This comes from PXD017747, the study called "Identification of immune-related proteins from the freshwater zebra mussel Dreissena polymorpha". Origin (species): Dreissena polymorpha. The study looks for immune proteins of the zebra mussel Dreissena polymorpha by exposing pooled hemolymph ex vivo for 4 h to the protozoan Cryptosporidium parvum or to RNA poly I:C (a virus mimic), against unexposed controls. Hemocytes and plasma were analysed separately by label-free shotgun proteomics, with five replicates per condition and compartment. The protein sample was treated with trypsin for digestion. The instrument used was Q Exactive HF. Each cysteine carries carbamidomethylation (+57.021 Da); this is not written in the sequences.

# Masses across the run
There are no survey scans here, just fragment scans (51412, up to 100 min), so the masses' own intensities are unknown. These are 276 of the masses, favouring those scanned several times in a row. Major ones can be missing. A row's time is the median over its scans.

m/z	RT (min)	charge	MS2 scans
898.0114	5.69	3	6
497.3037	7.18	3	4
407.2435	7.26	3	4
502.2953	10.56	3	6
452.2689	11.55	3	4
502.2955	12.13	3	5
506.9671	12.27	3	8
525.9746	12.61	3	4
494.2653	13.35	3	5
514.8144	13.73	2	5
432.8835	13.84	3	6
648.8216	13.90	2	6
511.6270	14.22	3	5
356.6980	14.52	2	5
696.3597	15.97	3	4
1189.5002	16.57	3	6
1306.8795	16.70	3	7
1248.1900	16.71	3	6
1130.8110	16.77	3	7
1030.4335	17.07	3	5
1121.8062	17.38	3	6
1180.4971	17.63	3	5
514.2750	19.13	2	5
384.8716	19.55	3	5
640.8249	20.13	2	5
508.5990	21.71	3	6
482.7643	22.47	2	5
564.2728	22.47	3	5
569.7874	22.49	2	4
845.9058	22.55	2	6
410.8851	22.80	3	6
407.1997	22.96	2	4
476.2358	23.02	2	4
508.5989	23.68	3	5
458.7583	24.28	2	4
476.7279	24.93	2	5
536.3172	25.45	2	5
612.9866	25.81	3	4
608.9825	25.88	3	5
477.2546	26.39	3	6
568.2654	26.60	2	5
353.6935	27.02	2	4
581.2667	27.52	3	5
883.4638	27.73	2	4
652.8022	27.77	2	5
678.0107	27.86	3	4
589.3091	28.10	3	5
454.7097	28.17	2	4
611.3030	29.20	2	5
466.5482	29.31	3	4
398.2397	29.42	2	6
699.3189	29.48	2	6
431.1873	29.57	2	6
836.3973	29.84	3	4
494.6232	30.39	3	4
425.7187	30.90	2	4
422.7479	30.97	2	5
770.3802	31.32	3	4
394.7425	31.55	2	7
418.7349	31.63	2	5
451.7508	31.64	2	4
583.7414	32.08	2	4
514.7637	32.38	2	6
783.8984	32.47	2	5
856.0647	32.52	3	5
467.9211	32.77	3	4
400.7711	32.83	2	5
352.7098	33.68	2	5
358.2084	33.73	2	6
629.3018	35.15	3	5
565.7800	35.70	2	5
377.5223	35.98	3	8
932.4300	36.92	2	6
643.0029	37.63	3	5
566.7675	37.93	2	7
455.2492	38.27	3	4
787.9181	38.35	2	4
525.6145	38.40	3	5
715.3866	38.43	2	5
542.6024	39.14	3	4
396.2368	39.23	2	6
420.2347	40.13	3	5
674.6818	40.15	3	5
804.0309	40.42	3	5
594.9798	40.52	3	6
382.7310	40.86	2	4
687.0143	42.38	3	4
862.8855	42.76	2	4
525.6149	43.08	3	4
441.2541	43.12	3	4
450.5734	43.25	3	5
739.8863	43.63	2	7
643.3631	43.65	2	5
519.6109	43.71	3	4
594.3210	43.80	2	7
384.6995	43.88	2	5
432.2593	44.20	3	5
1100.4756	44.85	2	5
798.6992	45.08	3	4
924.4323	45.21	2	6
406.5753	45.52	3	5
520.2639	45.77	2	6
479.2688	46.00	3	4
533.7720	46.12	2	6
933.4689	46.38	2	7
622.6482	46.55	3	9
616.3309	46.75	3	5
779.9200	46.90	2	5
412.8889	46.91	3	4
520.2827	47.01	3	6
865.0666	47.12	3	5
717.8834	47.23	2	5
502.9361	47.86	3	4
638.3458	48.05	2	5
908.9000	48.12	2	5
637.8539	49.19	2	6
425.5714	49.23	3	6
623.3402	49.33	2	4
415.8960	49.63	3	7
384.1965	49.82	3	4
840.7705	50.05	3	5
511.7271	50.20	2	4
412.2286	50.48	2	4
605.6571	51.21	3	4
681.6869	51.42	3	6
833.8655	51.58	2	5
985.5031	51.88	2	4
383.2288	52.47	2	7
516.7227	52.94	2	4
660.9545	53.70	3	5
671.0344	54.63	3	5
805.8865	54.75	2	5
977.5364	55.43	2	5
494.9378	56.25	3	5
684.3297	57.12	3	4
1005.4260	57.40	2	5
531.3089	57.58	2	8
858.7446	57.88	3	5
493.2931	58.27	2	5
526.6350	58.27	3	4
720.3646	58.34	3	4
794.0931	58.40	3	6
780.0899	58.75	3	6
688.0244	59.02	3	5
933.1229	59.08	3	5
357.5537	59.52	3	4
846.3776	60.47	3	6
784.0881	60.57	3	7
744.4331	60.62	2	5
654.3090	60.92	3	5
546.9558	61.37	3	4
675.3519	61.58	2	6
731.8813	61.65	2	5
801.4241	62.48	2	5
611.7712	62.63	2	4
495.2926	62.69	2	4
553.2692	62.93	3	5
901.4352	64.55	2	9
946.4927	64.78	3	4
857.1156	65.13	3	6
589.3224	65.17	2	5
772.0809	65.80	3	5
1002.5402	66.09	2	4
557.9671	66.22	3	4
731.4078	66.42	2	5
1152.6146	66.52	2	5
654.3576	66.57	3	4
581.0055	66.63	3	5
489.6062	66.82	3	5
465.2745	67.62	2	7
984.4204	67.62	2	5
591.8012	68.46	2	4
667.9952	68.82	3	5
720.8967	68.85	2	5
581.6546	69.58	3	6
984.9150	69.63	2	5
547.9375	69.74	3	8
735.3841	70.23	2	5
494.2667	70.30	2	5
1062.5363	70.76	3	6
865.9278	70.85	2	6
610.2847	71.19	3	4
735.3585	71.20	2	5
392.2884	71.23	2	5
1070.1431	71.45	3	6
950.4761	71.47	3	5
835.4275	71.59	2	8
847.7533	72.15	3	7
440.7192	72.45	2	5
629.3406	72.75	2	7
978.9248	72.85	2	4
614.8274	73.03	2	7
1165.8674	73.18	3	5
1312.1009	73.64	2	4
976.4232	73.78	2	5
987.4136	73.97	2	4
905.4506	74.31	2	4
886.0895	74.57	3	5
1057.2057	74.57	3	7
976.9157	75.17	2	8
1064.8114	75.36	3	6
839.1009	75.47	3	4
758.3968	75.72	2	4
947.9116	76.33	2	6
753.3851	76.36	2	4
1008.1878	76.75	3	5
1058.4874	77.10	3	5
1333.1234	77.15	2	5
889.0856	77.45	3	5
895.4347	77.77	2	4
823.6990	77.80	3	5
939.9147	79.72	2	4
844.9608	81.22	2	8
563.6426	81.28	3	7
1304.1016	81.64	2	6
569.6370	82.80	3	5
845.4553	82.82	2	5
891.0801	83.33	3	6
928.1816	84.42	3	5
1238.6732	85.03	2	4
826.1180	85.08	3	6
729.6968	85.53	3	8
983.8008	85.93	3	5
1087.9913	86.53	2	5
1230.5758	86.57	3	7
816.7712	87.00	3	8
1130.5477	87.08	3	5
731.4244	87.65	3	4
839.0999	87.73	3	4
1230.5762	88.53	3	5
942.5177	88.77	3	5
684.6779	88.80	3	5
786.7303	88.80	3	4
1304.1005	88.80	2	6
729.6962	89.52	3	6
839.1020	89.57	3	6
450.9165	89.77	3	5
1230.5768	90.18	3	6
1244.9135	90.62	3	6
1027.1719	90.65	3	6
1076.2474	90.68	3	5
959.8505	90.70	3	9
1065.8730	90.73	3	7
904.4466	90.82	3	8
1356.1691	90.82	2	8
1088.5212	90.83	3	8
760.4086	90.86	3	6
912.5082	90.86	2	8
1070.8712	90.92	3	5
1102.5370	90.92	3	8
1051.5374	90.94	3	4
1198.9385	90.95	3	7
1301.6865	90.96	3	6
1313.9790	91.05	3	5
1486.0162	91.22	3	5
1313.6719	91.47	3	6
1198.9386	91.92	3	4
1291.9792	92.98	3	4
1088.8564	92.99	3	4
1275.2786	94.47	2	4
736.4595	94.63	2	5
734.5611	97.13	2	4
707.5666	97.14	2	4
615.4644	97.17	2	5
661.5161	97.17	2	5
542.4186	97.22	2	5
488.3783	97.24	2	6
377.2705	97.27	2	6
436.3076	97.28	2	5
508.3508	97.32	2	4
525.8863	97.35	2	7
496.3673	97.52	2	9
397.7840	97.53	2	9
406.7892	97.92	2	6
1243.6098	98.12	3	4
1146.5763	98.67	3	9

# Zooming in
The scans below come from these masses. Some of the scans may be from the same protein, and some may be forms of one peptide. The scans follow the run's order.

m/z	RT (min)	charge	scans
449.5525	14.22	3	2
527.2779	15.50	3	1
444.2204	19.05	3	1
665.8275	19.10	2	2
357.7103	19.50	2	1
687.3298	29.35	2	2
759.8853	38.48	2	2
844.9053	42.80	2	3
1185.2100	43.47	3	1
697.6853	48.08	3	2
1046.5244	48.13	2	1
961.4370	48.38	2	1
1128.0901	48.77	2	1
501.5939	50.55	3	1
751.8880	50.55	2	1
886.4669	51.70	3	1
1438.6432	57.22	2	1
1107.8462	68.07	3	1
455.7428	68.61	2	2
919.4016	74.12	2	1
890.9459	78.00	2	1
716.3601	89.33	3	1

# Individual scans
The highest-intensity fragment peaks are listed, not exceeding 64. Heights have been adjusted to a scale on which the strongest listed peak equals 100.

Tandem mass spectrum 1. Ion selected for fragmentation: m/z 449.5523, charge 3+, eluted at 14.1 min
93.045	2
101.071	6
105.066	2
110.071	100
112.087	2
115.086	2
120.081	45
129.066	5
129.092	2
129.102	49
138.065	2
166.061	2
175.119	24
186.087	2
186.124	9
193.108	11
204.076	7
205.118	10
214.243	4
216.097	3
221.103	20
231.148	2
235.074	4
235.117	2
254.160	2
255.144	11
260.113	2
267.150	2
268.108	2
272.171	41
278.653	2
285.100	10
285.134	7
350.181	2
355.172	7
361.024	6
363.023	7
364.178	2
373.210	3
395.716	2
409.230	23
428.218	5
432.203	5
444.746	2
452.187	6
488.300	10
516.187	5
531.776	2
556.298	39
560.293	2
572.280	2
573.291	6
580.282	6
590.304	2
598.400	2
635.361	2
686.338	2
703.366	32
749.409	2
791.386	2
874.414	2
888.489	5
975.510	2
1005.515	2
Peptide candidates: {"HM(ox)SSGKFFHPR": "firm"}
Source protein: Uncharacterized protein (DPMN_089093, A0A9D4KVR5)
Matched peaks:
110.071	imm. H
120.081	imm. F
272.171	y2
556.298	y4
703.366	y5
175.119	y1
409.230	y3
221.103	b2-CH4SO
255.144	y2-NH3
205.118	y3(2+)
285.100	b2
186.124	internal GK
285.134	internal FH
580.282	b6-CH4SO
452.187	b5-CH4SO
432.203	internal FFH
428.218	p-CH4SO(3+)
888.489	y7
516.187	b5
235.074	internal M(ox)S
874.414	b8-CH4SO
112.087	imm. R-NH3
254.160	y2-H2O
531.776	y9(2+)
560.293	internal KFFH
686.338	y5-NH3
975.510	y8
278.653	y4(2+)
444.746	y7(2+)
235.117	internal HP

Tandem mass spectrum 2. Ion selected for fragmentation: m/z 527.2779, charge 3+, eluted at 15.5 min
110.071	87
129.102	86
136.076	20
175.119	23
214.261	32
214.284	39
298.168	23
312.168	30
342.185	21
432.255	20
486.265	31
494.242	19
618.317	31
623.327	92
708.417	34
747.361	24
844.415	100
Peptide candidates: {"TRVEHLPEADREK": "firm"}
Source protein: Ankyrin repeat domain-containing protein (DPMN_010266, A0A9D4N2V2)
Matched peaks:
844.415	y7
623.327	b5
110.071	imm. H
129.102	y1-H2O
618.317	y5
486.265	b4
312.168	b5(2+)
747.361	y6
432.255	y3

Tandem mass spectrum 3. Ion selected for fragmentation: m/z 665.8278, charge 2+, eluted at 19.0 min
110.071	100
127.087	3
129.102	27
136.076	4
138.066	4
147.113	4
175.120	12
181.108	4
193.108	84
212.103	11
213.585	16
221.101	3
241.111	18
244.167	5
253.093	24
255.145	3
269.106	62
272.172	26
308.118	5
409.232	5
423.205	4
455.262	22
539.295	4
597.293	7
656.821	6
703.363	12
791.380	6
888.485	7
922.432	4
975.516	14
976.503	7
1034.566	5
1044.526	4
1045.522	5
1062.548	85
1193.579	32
Compared with scan 1, this peptide measures about 15.99 Da lighter. Shared peaks include scan 1's y1, y2, y3, y5, y7 and y8. Shifted by that mass: that scan's b2 to 269.106.
Peptide candidates: {"HMSSGKFFHPR": "firm"}
Source protein: Uncharacterized protein (DPMN_089093, A0A9D4KVR5)
Matched peaks:
110.071	imm. H
1062.548	y9
269.106	b2
1193.579	y10
272.172	y2
241.111	a2
975.516	y8
175.120	y1
703.363	y5
597.293	y10(2+)
888.485	y7
656.821	p-H2O(2+)
1045.522	y9-NH3
409.232	y3
922.432	b8
1044.526	y9-H2O
255.145	y2-NH3

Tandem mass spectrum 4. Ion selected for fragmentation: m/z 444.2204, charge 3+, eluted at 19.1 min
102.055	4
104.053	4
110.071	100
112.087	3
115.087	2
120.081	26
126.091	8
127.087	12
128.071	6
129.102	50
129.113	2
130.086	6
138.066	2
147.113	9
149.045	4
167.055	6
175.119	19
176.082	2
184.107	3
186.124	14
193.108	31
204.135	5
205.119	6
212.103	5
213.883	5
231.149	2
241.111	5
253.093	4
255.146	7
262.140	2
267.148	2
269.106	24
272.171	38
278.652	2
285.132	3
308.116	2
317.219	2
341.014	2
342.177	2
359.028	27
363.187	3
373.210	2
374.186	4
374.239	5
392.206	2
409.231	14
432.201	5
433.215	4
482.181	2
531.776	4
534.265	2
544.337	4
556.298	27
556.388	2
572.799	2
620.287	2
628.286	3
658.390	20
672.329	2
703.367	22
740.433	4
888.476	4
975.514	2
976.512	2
Same neutral mass as scan 3, in a different charge state and at about the same time. Recurring here: that scan's b2, y1, y2, y3, y5, y7 and y8.
Peptide candidates: {"HMSSGKFFHPR": "firm"}
Source protein: Uncharacterized protein (DPMN_089093, A0A9D4KVR5)
Matched peaks:
110.071	imm. H
272.171	y2
556.298	y4
120.081	imm. F
269.106	b2
703.367	y5
175.119	y1
409.231	y3
186.124	internal GK
255.146	y2-NH3
205.119	y3(2+)
241.111	a2
432.201	internal FFH
531.776	y9(2+)
104.053	imm. M
888.476	y7
628.286	b6
285.132	internal FH
112.087	imm. R-NH3
482.181	b5-H2O
278.652	y4(2+)
129.113	imm. R
976.512	y8+i
975.514	y8
392.206	y3-NH3

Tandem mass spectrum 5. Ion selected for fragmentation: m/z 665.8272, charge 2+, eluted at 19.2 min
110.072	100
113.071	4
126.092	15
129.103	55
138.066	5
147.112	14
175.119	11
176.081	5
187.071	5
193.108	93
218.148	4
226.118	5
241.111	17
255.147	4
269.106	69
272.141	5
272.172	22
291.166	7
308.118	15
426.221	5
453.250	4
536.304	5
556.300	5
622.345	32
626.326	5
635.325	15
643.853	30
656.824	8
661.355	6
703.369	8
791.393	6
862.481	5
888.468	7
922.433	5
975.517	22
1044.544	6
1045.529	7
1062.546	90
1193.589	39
Same neutral mass as scan 4, in a different charge state and at about the same time. Recurring here: that scan's b2, y1, y2, y4, y5 and y8.
Peptide candidates: {"HMSSGKFFHPR": "firm"}
Source protein: Uncharacterized protein (DPMN_089093, A0A9D4KVR5)
Matched peaks:
110.072	imm. H
1062.546	y9
269.106	b2
1193.589	y10
975.517	y8
272.172	y2
241.111	a2
175.119	y1
656.824	p-H2O(2+)
703.369	y5
1045.529	y9-NH3
1044.544	y9-H2O
922.433	b8
556.300	y4
255.147	y2-NH3

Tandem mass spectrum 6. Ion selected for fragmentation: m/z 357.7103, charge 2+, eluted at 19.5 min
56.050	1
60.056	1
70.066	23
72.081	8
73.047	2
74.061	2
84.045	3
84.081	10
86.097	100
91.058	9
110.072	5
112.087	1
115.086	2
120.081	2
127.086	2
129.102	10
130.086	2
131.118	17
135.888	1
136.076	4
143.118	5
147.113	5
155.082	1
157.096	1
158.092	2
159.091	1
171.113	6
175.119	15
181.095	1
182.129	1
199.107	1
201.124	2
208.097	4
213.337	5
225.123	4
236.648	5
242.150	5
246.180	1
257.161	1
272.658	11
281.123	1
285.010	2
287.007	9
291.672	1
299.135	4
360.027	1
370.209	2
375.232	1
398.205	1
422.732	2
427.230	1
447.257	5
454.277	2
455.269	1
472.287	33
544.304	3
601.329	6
Peptide candidates: {"LGPSNVK": "fair"}
Source protein: Chromatin target of PRMT1 protein C-terminal domain-containing protein (DPMN_007479, A0A9D4MUE1), if the peptide is right
Matched peaks:
86.097	imm. L/I
70.066	imm. P
272.658	y5(2+)
129.102	y1-H2O
84.081	imm. K-NH3
72.081	imm. V
171.113	b2
601.329	y6
147.113	y1
447.257	y4
143.118	a2
299.135	internal PSN
544.304	y5
127.086	internal GP-CO
130.086	y1-NH3
246.180	y2
281.123	internal PSN-H2O
398.205	internal PSNV
155.082	internal GP

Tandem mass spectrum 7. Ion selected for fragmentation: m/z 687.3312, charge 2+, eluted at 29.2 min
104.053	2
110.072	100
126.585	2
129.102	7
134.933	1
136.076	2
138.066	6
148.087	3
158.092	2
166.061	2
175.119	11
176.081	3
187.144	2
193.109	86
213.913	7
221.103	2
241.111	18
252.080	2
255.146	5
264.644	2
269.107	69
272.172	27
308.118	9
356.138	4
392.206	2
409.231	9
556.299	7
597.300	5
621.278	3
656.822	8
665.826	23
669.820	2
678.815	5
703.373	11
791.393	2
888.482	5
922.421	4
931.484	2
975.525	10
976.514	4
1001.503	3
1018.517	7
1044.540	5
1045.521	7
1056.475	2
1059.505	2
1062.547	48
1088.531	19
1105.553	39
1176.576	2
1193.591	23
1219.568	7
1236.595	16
Compared with scan 3, this peptide measures about 43.01 Da heavier. The peaks in common include that scan's b2, y1, y2, y3 and y5. Moved by the same mass: that scan's y7 to 931.484, y8 to 1018.517, y9 to 1105.553, y10 to 1236.595.
Peptide candidates: {"HMSSGK(carb)FFHPR": "good"}
Source protein: Uncharacterized protein (DPMN_089093, A0A9D4KVR5)
Matched peaks:
110.072	imm. H
269.107	b2
1105.553	y9
272.172	y2
1088.531	y9-NH3
241.111	a2
1236.595	y10
703.373	y5
175.119	y1
409.231	y3
556.299	y4
1219.568	y10-NH3
1018.517	y8
678.815	p-NH3(2+)
255.146	y2-NH3
356.138	b3
1001.503	y8-NH3
931.484	y7
392.206	y3-NH3
104.053	imm. M
158.092	y1-NH3

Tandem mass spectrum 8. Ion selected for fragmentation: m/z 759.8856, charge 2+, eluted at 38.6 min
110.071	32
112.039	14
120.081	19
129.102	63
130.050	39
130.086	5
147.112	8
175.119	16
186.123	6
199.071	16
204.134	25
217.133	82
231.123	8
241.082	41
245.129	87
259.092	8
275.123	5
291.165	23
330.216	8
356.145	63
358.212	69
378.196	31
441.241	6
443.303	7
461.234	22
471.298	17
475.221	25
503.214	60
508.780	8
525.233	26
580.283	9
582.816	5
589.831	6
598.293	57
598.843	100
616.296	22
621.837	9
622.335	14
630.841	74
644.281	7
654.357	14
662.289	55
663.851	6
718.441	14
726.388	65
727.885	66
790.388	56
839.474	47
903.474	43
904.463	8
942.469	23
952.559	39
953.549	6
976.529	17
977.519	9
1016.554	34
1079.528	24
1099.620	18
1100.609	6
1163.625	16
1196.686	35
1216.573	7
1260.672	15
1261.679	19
Peptide candidates: {"(ac)-SEPFLIKHM(ox)SSGK": "firm"}
Source protein: Uncharacterized protein (DPMN_089093, A0A9D4KVR5)
Matched peaks:
598.843	y11-CH4SO(2+)
245.129	internal PF
217.133	internal PF-CO
630.841	y11(2+)
358.212	internal PFL
727.885	p-CH4SO(2+)
726.388	y7-CH4SO
356.145	b3
129.102	y1-H2O
503.214	b4
598.293	b5-H2O
790.388	y7
662.289	y6
839.474	b7-H2O
903.474	y8
241.082	b2-H2O
130.050	b1
952.559	y9-CH4SO
1016.554	y9
110.071	imm. H
378.196	y4
525.233	y5
475.221	a4
204.134	y2
291.165	y3
616.296	b5
461.234	y5-CH4SO
120.081	imm. F
1261.679	y11+i
1099.620	y10-CH4SO
976.529	b8-H2O
471.298	internal PFLI
1163.625	y10
1260.672	y11
621.837	y11-H2O(2+)
147.112	y1
259.092	b2
508.780	y9(2+)
644.281	y6-H2O
186.123	y2-H2O
130.086	y1-NH3

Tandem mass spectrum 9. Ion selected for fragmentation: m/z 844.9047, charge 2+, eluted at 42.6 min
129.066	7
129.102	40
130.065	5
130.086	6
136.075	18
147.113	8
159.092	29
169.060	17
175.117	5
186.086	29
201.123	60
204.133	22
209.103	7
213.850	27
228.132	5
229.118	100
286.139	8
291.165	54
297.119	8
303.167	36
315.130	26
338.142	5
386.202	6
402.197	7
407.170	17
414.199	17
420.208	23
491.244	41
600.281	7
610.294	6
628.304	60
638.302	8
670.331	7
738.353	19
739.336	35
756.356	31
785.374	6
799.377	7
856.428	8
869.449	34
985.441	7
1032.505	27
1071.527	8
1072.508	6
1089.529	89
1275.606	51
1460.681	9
Peptide candidates: {"VEGQWGYIQHAESGK": "firm"}
Source protein: Uncharacterized protein (DPMN_089093, A0A9D4KVR5)
Matched peaks:
229.118	b2
1089.529	y10
201.123	a2
628.304	y6
291.165	y3
1275.606	y11
491.244	y5
129.102	y1-H2O
739.336	y7-NH3
869.449	y8
756.356	y7
159.092	imm. W
186.086	internal GQ
1032.505	y9
315.130	internal EGQ
420.208	y4
204.133	y2
738.353	y7-H2O
136.075	imm. Y
407.170	internal WGY
414.199	b4
1460.681	y13
297.119	internal EGQ-H2O
286.139	b3
147.113	y1
1071.527	y10-H2O
638.302	y11(2+)
209.103	internal HA
402.197	y4-H2O
600.281	b5
130.086	y1-NH3
386.202	a4
610.294	y6-H2O
1072.508	y10-NH3

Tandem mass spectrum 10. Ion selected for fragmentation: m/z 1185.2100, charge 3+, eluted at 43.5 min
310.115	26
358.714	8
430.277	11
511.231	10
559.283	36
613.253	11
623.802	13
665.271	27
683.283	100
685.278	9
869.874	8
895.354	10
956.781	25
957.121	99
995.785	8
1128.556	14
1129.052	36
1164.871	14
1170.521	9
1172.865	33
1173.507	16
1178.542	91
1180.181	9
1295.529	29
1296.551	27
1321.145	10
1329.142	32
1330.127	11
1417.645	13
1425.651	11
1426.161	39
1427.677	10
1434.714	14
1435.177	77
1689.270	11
Peptide candidates: no peptide assigned

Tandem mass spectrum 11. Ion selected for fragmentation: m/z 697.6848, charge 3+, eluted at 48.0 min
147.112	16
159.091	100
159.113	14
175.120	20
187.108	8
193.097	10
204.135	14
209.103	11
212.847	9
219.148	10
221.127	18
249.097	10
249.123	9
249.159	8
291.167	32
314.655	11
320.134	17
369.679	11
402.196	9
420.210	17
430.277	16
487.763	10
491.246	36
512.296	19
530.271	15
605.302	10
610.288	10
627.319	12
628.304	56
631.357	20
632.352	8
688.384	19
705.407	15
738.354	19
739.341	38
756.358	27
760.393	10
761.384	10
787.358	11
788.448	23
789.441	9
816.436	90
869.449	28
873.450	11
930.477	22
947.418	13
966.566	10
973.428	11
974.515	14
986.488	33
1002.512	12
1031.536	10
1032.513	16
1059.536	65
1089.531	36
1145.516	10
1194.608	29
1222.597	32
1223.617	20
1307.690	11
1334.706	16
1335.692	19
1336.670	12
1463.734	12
Relative to scan 9, this peptide measures about 402.24 Da heavier. Shared peaks include that scan's y3, y4, y5, y6, y7, y8, y9 and y10. Moved by the same mass: scan 9's b2 to 631.357 (b5 here), b3 to 688.384 (b6 here), b4 to 816.436 (b7 here), b5 to 1002.512 (b8 here).
Peptide candidates: {"FVRVEGQWGYIQHAESGK": "firm"}
Source protein: Uncharacterized protein (DPMN_089093, A0A9D4KVR5)
Matched peaks:
159.091	imm. W
816.436	b7
1059.536	b9
628.304	y6
739.341	y7-NH3
1089.531	y10
491.246	y5
291.167	y3
1222.597	b10
1194.608	a10
869.449	y8
756.358	y7
631.357	b5
1335.692	b11
738.354	y7-H2O
688.384	b6
420.210	y4
147.112	y1
1032.513	y9
530.271	b9(2+)
204.135	y2
974.515	a8
1463.734	b12
1002.512	b8
209.103	internal HA
1307.690	a11
314.655	y6(2+)
369.679	y7-H2O(2+)
1031.536	a9
219.148	a2
610.288	y6-H2O
402.196	y4-H2O
187.108	y2-NH3

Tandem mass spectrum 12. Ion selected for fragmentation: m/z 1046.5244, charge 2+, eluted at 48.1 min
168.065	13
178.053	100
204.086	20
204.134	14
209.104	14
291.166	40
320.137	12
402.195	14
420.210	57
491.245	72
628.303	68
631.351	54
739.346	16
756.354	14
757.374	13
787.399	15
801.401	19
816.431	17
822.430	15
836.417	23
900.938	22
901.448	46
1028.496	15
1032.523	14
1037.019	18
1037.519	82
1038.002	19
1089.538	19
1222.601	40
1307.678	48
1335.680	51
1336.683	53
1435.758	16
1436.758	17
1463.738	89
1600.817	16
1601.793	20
Peptide candidates: {"FVRVEGQWGYIQHAESGK isolated at M+1": "firm"}
Source protein: Uncharacterized protein (DPMN_089093, A0A9D4KVR5)
Matched peaks:
1463.738	b12
1037.519	p-NH3(2+)
491.245	y5
628.303	y6
420.210	y4
631.351	b5
1336.683	b11+i
1335.680	b11
291.166	y3
1222.601	b10
836.417	b14(2+)
900.938	b15(2+)
1089.538	y10
1037.019	p-H2O(2+)
816.431	b7
1600.817	b13
739.346	y7-NH3
402.195	y4-H2O
756.354	y7
1032.523	y9
204.134	y2
209.104	internal HA

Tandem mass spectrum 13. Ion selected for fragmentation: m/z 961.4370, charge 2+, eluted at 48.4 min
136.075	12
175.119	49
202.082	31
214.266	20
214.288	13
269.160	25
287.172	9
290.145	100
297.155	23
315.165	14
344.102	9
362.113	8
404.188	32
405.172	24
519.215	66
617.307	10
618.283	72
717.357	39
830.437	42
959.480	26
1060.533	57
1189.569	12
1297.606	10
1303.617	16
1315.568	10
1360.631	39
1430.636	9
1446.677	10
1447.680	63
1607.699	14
Peptide candidates: {"GGSLCSGNETELVVNN(deam)DR": "good", "GGSLCSGNETELVVN(deam)NDR": "speculative"}
Source protein: Uncharacterized protein (DPMN_089093, A0A9D4KVR5)
Matched peaks for the leading candidate:
290.145	y2
618.283	y5
519.215	y4
1447.680	y13
1060.533	y9
175.119	y1
830.437	y7
717.357	y6
1360.631	y12
202.082	b3
959.480	y8
405.172	y3
297.155	b4-H2O
1303.617	y11
315.165	b4
1607.699	y14
1189.569	y10
287.172	a4
1430.636	y13-NH3

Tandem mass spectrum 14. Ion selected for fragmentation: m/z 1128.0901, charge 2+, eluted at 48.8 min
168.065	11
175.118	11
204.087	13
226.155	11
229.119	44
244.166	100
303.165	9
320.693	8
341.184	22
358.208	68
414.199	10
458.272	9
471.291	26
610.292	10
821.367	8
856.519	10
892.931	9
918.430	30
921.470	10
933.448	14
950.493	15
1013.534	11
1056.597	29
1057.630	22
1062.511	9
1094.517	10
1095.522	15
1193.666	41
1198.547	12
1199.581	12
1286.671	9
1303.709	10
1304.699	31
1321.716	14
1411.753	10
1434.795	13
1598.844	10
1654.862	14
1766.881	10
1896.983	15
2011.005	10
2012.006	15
Peptide candidates: {"VEGQWGYIQHAESGKIINPK isolated at M+1": "firm"}
Source protein: Uncharacterized protein (DPMN_089093, A0A9D4KVR5)
Matched peaks:
244.166	y2
358.208	y3
229.119	b2
1193.666	y11
1304.699	y12-NH3
1056.597	y10
471.291	y4
341.184	y3-NH3
2012.006	b18+i
1896.983	b17
933.448	b8
1321.716	y12
1654.862	y15
1434.795	y13
1198.547	b10
1013.534	y18(2+)
226.155	y2-H2O
2011.005	b18
414.199	b4
1766.881	b16-NH3
1303.709	y12-H2O
856.519	y8

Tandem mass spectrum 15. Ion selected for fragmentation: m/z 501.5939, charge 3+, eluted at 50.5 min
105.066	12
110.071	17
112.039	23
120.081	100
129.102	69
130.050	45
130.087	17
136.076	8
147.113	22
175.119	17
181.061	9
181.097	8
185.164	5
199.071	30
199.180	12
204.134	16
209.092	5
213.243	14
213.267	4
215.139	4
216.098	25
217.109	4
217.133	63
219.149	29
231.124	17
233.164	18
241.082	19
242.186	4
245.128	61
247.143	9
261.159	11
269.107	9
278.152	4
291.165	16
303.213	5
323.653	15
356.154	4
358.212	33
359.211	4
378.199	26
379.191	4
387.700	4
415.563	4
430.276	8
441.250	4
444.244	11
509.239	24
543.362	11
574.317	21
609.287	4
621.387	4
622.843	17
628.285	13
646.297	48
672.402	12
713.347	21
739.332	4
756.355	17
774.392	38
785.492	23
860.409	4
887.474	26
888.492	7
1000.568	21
Against scan 8, the neutral mass is about 16.00 Da lighter. The peaks in common include scan 8's b1, y1, y2, y3 and y4. Shifted by that mass: scan 8's y5 to 509.239, y6 to 646.297, y7 to 774.392, y8 to 887.474, y9 to 1000.568.
Peptide candidates: {"(ac)-SEPFLIKHMSSGK": "firm"}
Source protein: Uncharacterized protein (DPMN_089093, A0A9D4KVR5)
Matched peaks:
120.081	imm. F
129.102	y1-H2O
217.133	internal PF-CO
245.128	internal PF
646.297	y6
130.050	b1
774.392	y7
358.212	internal PFL
887.474	y8
378.199	y4
509.239	y5
147.113	y1
574.317	y10(2+)
1000.568	y9
241.082	b2-H2O
233.164	internal FL-CO
130.087	y1-NH3
110.071	imm. H
622.843	y11(2+)
291.165	y3
204.134	y2
323.653	y6(2+)
628.285	y6-H2O
444.244	y8(2+)
261.159	internal FL
269.107	internal HM
415.563	y11(3+)
387.700	y7(2+)
242.186	internal IK

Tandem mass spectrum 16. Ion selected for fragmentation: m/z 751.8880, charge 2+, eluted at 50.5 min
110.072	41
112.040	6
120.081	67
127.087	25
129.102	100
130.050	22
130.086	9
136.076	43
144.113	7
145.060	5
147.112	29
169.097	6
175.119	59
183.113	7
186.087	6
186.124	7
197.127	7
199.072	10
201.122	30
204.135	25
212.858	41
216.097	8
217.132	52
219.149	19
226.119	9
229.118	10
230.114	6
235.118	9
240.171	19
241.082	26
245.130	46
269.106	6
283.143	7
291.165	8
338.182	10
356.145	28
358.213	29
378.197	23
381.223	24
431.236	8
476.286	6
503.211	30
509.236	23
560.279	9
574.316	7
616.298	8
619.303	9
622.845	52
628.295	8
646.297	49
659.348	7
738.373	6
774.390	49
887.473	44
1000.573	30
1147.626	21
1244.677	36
Same neutral mass as scan 15, in a different charge state and at about the same time. Shared peaks include scan 15's y3, y4, y5, y6, y7, y8, y10(2+) and y11(2+).
Peptide candidates: {"(ac)-SEPFLIKHMSSGK": "firm"}
Source protein: Uncharacterized protein (DPMN_089093, A0A9D4KVR5)
Matched peaks:
129.102	y1-H2O
120.081	imm. F
622.845	y11(2+)
217.132	internal PF-CO
646.297	y6
774.390	y7
245.130	internal PF
887.473	y8
110.072	imm. H
1244.677	y11
503.211	b4
358.213	internal PFL
147.112	y1
356.145	b3
241.082	b2-H2O
204.135	y2
378.197	y4
509.236	y5
130.050	b1
1147.626	y10
130.086	y1-NH3
291.165	y3
616.298	b5
574.316	y10(2+)
186.124	y2-H2O
269.106	internal HM
145.060	internal SG

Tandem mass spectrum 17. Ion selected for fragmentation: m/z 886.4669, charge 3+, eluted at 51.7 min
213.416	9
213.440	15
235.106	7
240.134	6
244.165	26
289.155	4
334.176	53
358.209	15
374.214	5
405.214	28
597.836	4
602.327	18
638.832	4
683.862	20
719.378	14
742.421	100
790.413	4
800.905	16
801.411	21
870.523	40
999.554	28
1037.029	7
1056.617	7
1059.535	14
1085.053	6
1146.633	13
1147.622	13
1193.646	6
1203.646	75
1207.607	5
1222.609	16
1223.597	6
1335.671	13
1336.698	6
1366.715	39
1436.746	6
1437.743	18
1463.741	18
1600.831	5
Peptide candidates: {"FVRVEGQWGYIQHAESGKIINPK isolated at M+1": "good"}
Source protein: Uncharacterized protein (DPMN_089093, A0A9D4KVR5)
Matched peaks:
334.176	internal GYI
405.214	internal YIQ
244.165	y2
801.411	b13(2+)+i
1463.741	b12
800.905	b13(2+)
1222.609	b10
358.209	y3
1059.535	b9
1335.671	b11
1056.617	y10
1037.029	b18(2+)
1085.053	b19-NH3(2+)
1193.646	y11
1600.831	b13

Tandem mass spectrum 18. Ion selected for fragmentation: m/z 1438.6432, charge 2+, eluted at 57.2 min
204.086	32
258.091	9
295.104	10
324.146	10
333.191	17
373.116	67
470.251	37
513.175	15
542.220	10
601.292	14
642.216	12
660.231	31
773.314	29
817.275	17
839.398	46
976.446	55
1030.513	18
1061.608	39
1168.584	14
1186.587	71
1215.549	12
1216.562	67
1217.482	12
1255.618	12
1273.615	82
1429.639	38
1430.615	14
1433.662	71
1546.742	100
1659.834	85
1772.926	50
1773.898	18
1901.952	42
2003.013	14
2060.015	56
Peptide candidates: {"GGSENPCDGTEIILCSPIHTHMHWK": "firm"}
Source protein: Uncharacterized protein (DPMN_089093, A0A9D4KVR5)
Matched peaks:
1546.742	y12
1659.834	y13
1273.615	y10
1433.662	y11
1186.587	y9
373.116	internal PCD
1216.562	y20(2+)
2060.015	y17
976.446	y7
1772.926	y14
839.398	y6
1901.952	y15
1429.639	p-H2O(2+)
470.251	y3
660.231	internal PCDGTE
1030.513	y17(2+)
817.275	b8
333.191	y2
601.292	y4
2003.013	y16
1168.584	y9-H2O
1217.482	b12
1255.618	y10-H2O
542.220	b6
324.146	internal HW
258.091	internal PC

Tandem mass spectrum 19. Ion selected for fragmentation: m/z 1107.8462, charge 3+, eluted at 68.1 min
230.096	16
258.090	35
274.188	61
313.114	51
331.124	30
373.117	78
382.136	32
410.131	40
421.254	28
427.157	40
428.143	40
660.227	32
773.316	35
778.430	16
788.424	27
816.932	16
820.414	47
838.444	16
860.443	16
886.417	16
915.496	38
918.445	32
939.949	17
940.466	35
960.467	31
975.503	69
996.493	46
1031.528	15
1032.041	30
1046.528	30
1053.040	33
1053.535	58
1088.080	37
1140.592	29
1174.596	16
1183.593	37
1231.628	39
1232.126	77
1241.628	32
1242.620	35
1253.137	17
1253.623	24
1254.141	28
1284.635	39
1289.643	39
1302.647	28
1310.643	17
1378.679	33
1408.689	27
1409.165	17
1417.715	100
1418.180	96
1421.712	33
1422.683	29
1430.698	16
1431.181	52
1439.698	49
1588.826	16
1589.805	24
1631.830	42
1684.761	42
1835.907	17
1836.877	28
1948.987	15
Relative to scan 18, this peptide measures about 445.24 Da heavier. Moved by the same mass: that scan's y2 to 778.430 (y5 here), y3 to 915.496 (y6 here), y4 to 1046.528 (y7 here), y6 to 1284.635 (y9 here), y7 to 1421.712 (y10 here).
Peptide candidates: {"GGSENPCDGTEIILCSPIHTHMHWK(carb)FVR": "good"}
Source protein: Uncharacterized protein (DPMN_089093, A0A9D4KVR5)
Matched peaks:
373.117	internal PCD
274.188	y2
1053.535	y16(2+)+i
313.114	b4-H2O
996.493	y15(2+)
1631.830	y12
427.157	b5-H2O
428.143	b5-NH3
1284.635	y9
915.496	y6
1183.593	y8
1421.712	y10
1053.040	y16(2+)
660.227	internal PCDGTE
1046.528	y7
331.124	b4
421.254	y3
1253.137	y20(2+)
1310.643	y21(2+)
939.949	y14(2+)
778.430	y5

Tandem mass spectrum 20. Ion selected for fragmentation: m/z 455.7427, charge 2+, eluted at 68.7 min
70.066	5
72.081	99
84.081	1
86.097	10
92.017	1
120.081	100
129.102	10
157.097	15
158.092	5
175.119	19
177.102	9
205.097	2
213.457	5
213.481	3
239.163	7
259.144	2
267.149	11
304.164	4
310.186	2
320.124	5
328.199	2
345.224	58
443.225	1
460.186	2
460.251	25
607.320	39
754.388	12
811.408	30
Peptide candidates: {"VGFMK(carb)TGK": "speculative"}
Source protein: Xanthine dehydrogenase (DPMN_101836, A0A9D4LLS0), if the peptide is right
Matched peaks:
120.081	imm. F
72.081	imm. V
607.320	y5
811.408	y7
157.097	b2
754.388	y6
129.102	a2
177.102	internal GF-CO
304.164	b3
205.097	internal GF
84.081	imm. K-NH3

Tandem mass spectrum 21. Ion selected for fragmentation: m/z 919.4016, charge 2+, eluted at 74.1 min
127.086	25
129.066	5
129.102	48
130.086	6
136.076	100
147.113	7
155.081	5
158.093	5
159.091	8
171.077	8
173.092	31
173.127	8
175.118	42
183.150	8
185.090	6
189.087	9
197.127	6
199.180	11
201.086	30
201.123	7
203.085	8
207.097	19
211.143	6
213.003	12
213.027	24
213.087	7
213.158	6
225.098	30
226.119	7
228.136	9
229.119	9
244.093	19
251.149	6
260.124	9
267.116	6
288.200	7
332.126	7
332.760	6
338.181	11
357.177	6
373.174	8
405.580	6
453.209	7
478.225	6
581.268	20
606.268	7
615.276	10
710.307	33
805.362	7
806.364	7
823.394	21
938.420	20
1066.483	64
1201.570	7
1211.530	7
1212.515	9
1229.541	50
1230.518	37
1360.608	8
Peptide candidates: {"SHLDQELDQYMAEATS": "firm"}
Source protein: Chromatin target of PRMT1 protein C-terminal domain-containing protein (DPMN_007479, A0A9D4MUE1)
Matched peaks:
136.076	imm. Y
1066.483	b9
1229.541	b10
710.307	b6
173.092	internal AT
201.086	internal AE
225.098	b2
823.394	b7
938.420	b8
581.268	b5
244.093	internal DQ
207.097	y2
338.181	b3
615.276	b10(2+)
229.119	internal LD
189.087	y2-H2O
1212.515	b10-NH3
260.124	y3-H2O
203.085	internal MA
373.174	internal AEAT
453.209	b4
332.126	internal MAE
1211.530	b10-H2O
201.123	internal LD-CO
806.364	b7-NH3
606.268	b10-H2O(2+)
251.149	internal HL
357.177	internal LDQ
155.081	internal AT-H2O

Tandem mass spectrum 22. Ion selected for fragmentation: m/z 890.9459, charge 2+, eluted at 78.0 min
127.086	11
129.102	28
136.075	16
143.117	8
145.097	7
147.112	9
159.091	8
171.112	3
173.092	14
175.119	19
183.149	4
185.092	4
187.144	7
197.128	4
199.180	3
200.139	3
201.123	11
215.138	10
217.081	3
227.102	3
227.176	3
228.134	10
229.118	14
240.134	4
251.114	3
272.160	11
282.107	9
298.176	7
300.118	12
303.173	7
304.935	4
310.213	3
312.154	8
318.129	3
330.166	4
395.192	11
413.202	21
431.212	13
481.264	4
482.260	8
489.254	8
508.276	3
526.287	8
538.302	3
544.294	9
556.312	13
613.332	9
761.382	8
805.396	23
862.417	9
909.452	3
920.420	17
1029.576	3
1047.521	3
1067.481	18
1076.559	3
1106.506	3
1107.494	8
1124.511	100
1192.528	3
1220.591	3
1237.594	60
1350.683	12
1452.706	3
Peptide candidates: {"IDTTLLGFDNTTWQR": "firm"}
Source protein: Ankyrin repeat domain-containing protein (DPMN_010266, A0A9D4N2V2)
Matched peaks:
1124.511	y9
1237.594	y10
805.396	y6
413.202	b4-H2O
175.119	y1
1067.481	y8
920.420	y7
229.118	b2
431.212	b4
300.118	internal DTT-H2O
1350.683	y11
201.123	a2
215.138	internal TL
544.294	b5
312.154	b3-H2O
159.091	imm. W
1107.494	y9-NH3
526.287	b5-H2O
143.117	internal LG-CO
489.254	y3
187.144	internal TL-CO
303.173	y2
330.166	b3
197.128	internal TL-H2O
318.129	internal DTT
199.180	internal LL-CO
217.081	internal DT
227.176	internal LL
171.112	internal LG
1106.506	y9-H2O

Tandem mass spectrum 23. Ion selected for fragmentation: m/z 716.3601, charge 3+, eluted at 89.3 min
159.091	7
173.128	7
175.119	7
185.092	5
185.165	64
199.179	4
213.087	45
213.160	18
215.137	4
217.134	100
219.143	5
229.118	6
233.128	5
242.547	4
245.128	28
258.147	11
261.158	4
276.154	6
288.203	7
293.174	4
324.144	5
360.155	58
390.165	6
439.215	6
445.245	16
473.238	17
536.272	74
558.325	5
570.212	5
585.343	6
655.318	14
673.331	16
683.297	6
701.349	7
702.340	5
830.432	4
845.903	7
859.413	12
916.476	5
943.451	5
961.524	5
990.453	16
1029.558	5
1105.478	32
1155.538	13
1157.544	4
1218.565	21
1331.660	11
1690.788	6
Peptide candidates: {"VLPFPDFLLDMWHPYEK": "firm"}
Source protein: NADH dehydrogenase [ubiquinone] 1 beta subcomplex subunit 9 (DPMN_173401, A0A9D4IHJ2)
Matched peaks:
217.134	internal PF-CO
536.272	y4
185.165	a2
360.155	internal FPD
213.087	internal PD
1105.478	y8
245.128	internal PF
1218.565	y9
213.160	b2
473.238	internal PDFL
990.453	y7
673.331	y5
655.318	y5-H2O
859.413	y6
258.147	y2-H2O
1331.660	y10
701.349	internal PDFLLD
159.091	imm. W
845.903	y13(2+)
229.118	internal LD
1690.788	y13
390.165	internal PYE
439.215	y3
276.154	y2
324.144	internal WH
185.092	internal PD-CO
570.212	internal DMWH
261.158	internal FL

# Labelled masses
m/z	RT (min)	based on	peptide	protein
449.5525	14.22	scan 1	HM(ox)SSGKFFHPR	Uncharacterized protein (A0A9D4KVR5)
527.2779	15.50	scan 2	TRVEHLPEADREK	Ankyrin repeat domain-containing protein (A0A9D4N2V2)
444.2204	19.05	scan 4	HMSSGKFFHPR	Uncharacterized protein (A0A9D4KVR5)
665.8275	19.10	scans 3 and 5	HMSSGKFFHPR	Uncharacterized protein (A0A9D4KVR5)
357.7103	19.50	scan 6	LGPSNVK (uncertain)	Chromatin target of PRMT1 protein C-terminal domain-containing protein (A0A9D4MUE1), if the peptide is right
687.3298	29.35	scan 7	HMSSGK(carb)FFHPR	Uncharacterized protein (A0A9D4KVR5)
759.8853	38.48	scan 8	(ac)-SEPFLIKHM(ox)SSGK	Uncharacterized protein (A0A9D4KVR5)
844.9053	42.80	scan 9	VEGQWGYIQHAESGK	Uncharacterized protein (A0A9D4KVR5)
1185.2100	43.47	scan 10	not assigned	-
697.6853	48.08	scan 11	FVRVEGQWGYIQHAESGK	Uncharacterized protein (A0A9D4KVR5)
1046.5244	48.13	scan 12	FVRVEGQWGYIQHAESGK isolated at M+1	Uncharacterized protein (A0A9D4KVR5)
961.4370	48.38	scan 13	GGSLCSGNETELVVNN(deam)DR (site uncertain)	Uncharacterized protein (A0A9D4KVR5)
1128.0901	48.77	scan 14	VEGQWGYIQHAESGKIINPK isolated at M+1	Uncharacterized protein (A0A9D4KVR5)
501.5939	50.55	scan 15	(ac)-SEPFLIKHMSSGK	Uncharacterized protein (A0A9D4KVR5)
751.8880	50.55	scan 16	(ac)-SEPFLIKHMSSGK	Uncharacterized protein (A0A9D4KVR5)
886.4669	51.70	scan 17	FVRVEGQWGYIQHAESGKIINPK isolated at M+1	Uncharacterized protein (A0A9D4KVR5)
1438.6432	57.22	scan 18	GGSENPCDGTEIILCSPIHTHMHWK	Uncharacterized protein (A0A9D4KVR5)
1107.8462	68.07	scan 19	GGSENPCDGTEIILCSPIHTHMHWK(carb)FVR	Uncharacterized protein (A0A9D4KVR5)
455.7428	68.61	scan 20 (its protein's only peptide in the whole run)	VGFMK(carb)TGK (only a guess)	Xanthine dehydrogenase (A0A9D4LLS0), if the peptide is right (rests on one peptide)
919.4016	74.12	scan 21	SHLDQELDQYMAEATS	Chromatin target of PRMT1 protein C-terminal domain-containing protein (A0A9D4MUE1)
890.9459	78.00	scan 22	IDTTLLGFDNTTWQR	Ankyrin repeat domain-containing protein (A0A9D4N2V2)
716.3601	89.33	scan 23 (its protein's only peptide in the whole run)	VLPFPDFLLDMWHPYEK	NADH dehydrogenase [ubiquinone] 1 beta subcomplex subunit 9 (A0A9D4IHJ2) (rests on one peptide)

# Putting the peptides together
- Scans 1, 3, 4, 5, 7, 8, 9, 11, 12, 13, 14, 15, 16, 17, 18 and 19: 9 peptides of Uncharacterized protein (DPMN_089093, A0A9D4KVR5). These scans cover residues 2-85 of its 150 residues.
- Scans 2 and 22: 2 peptides of Ankyrin repeat domain-containing protein (DPMN_010266, A0A9D4N2V2). These scans cover residues 32-46 and 153-165 of its 474 residues.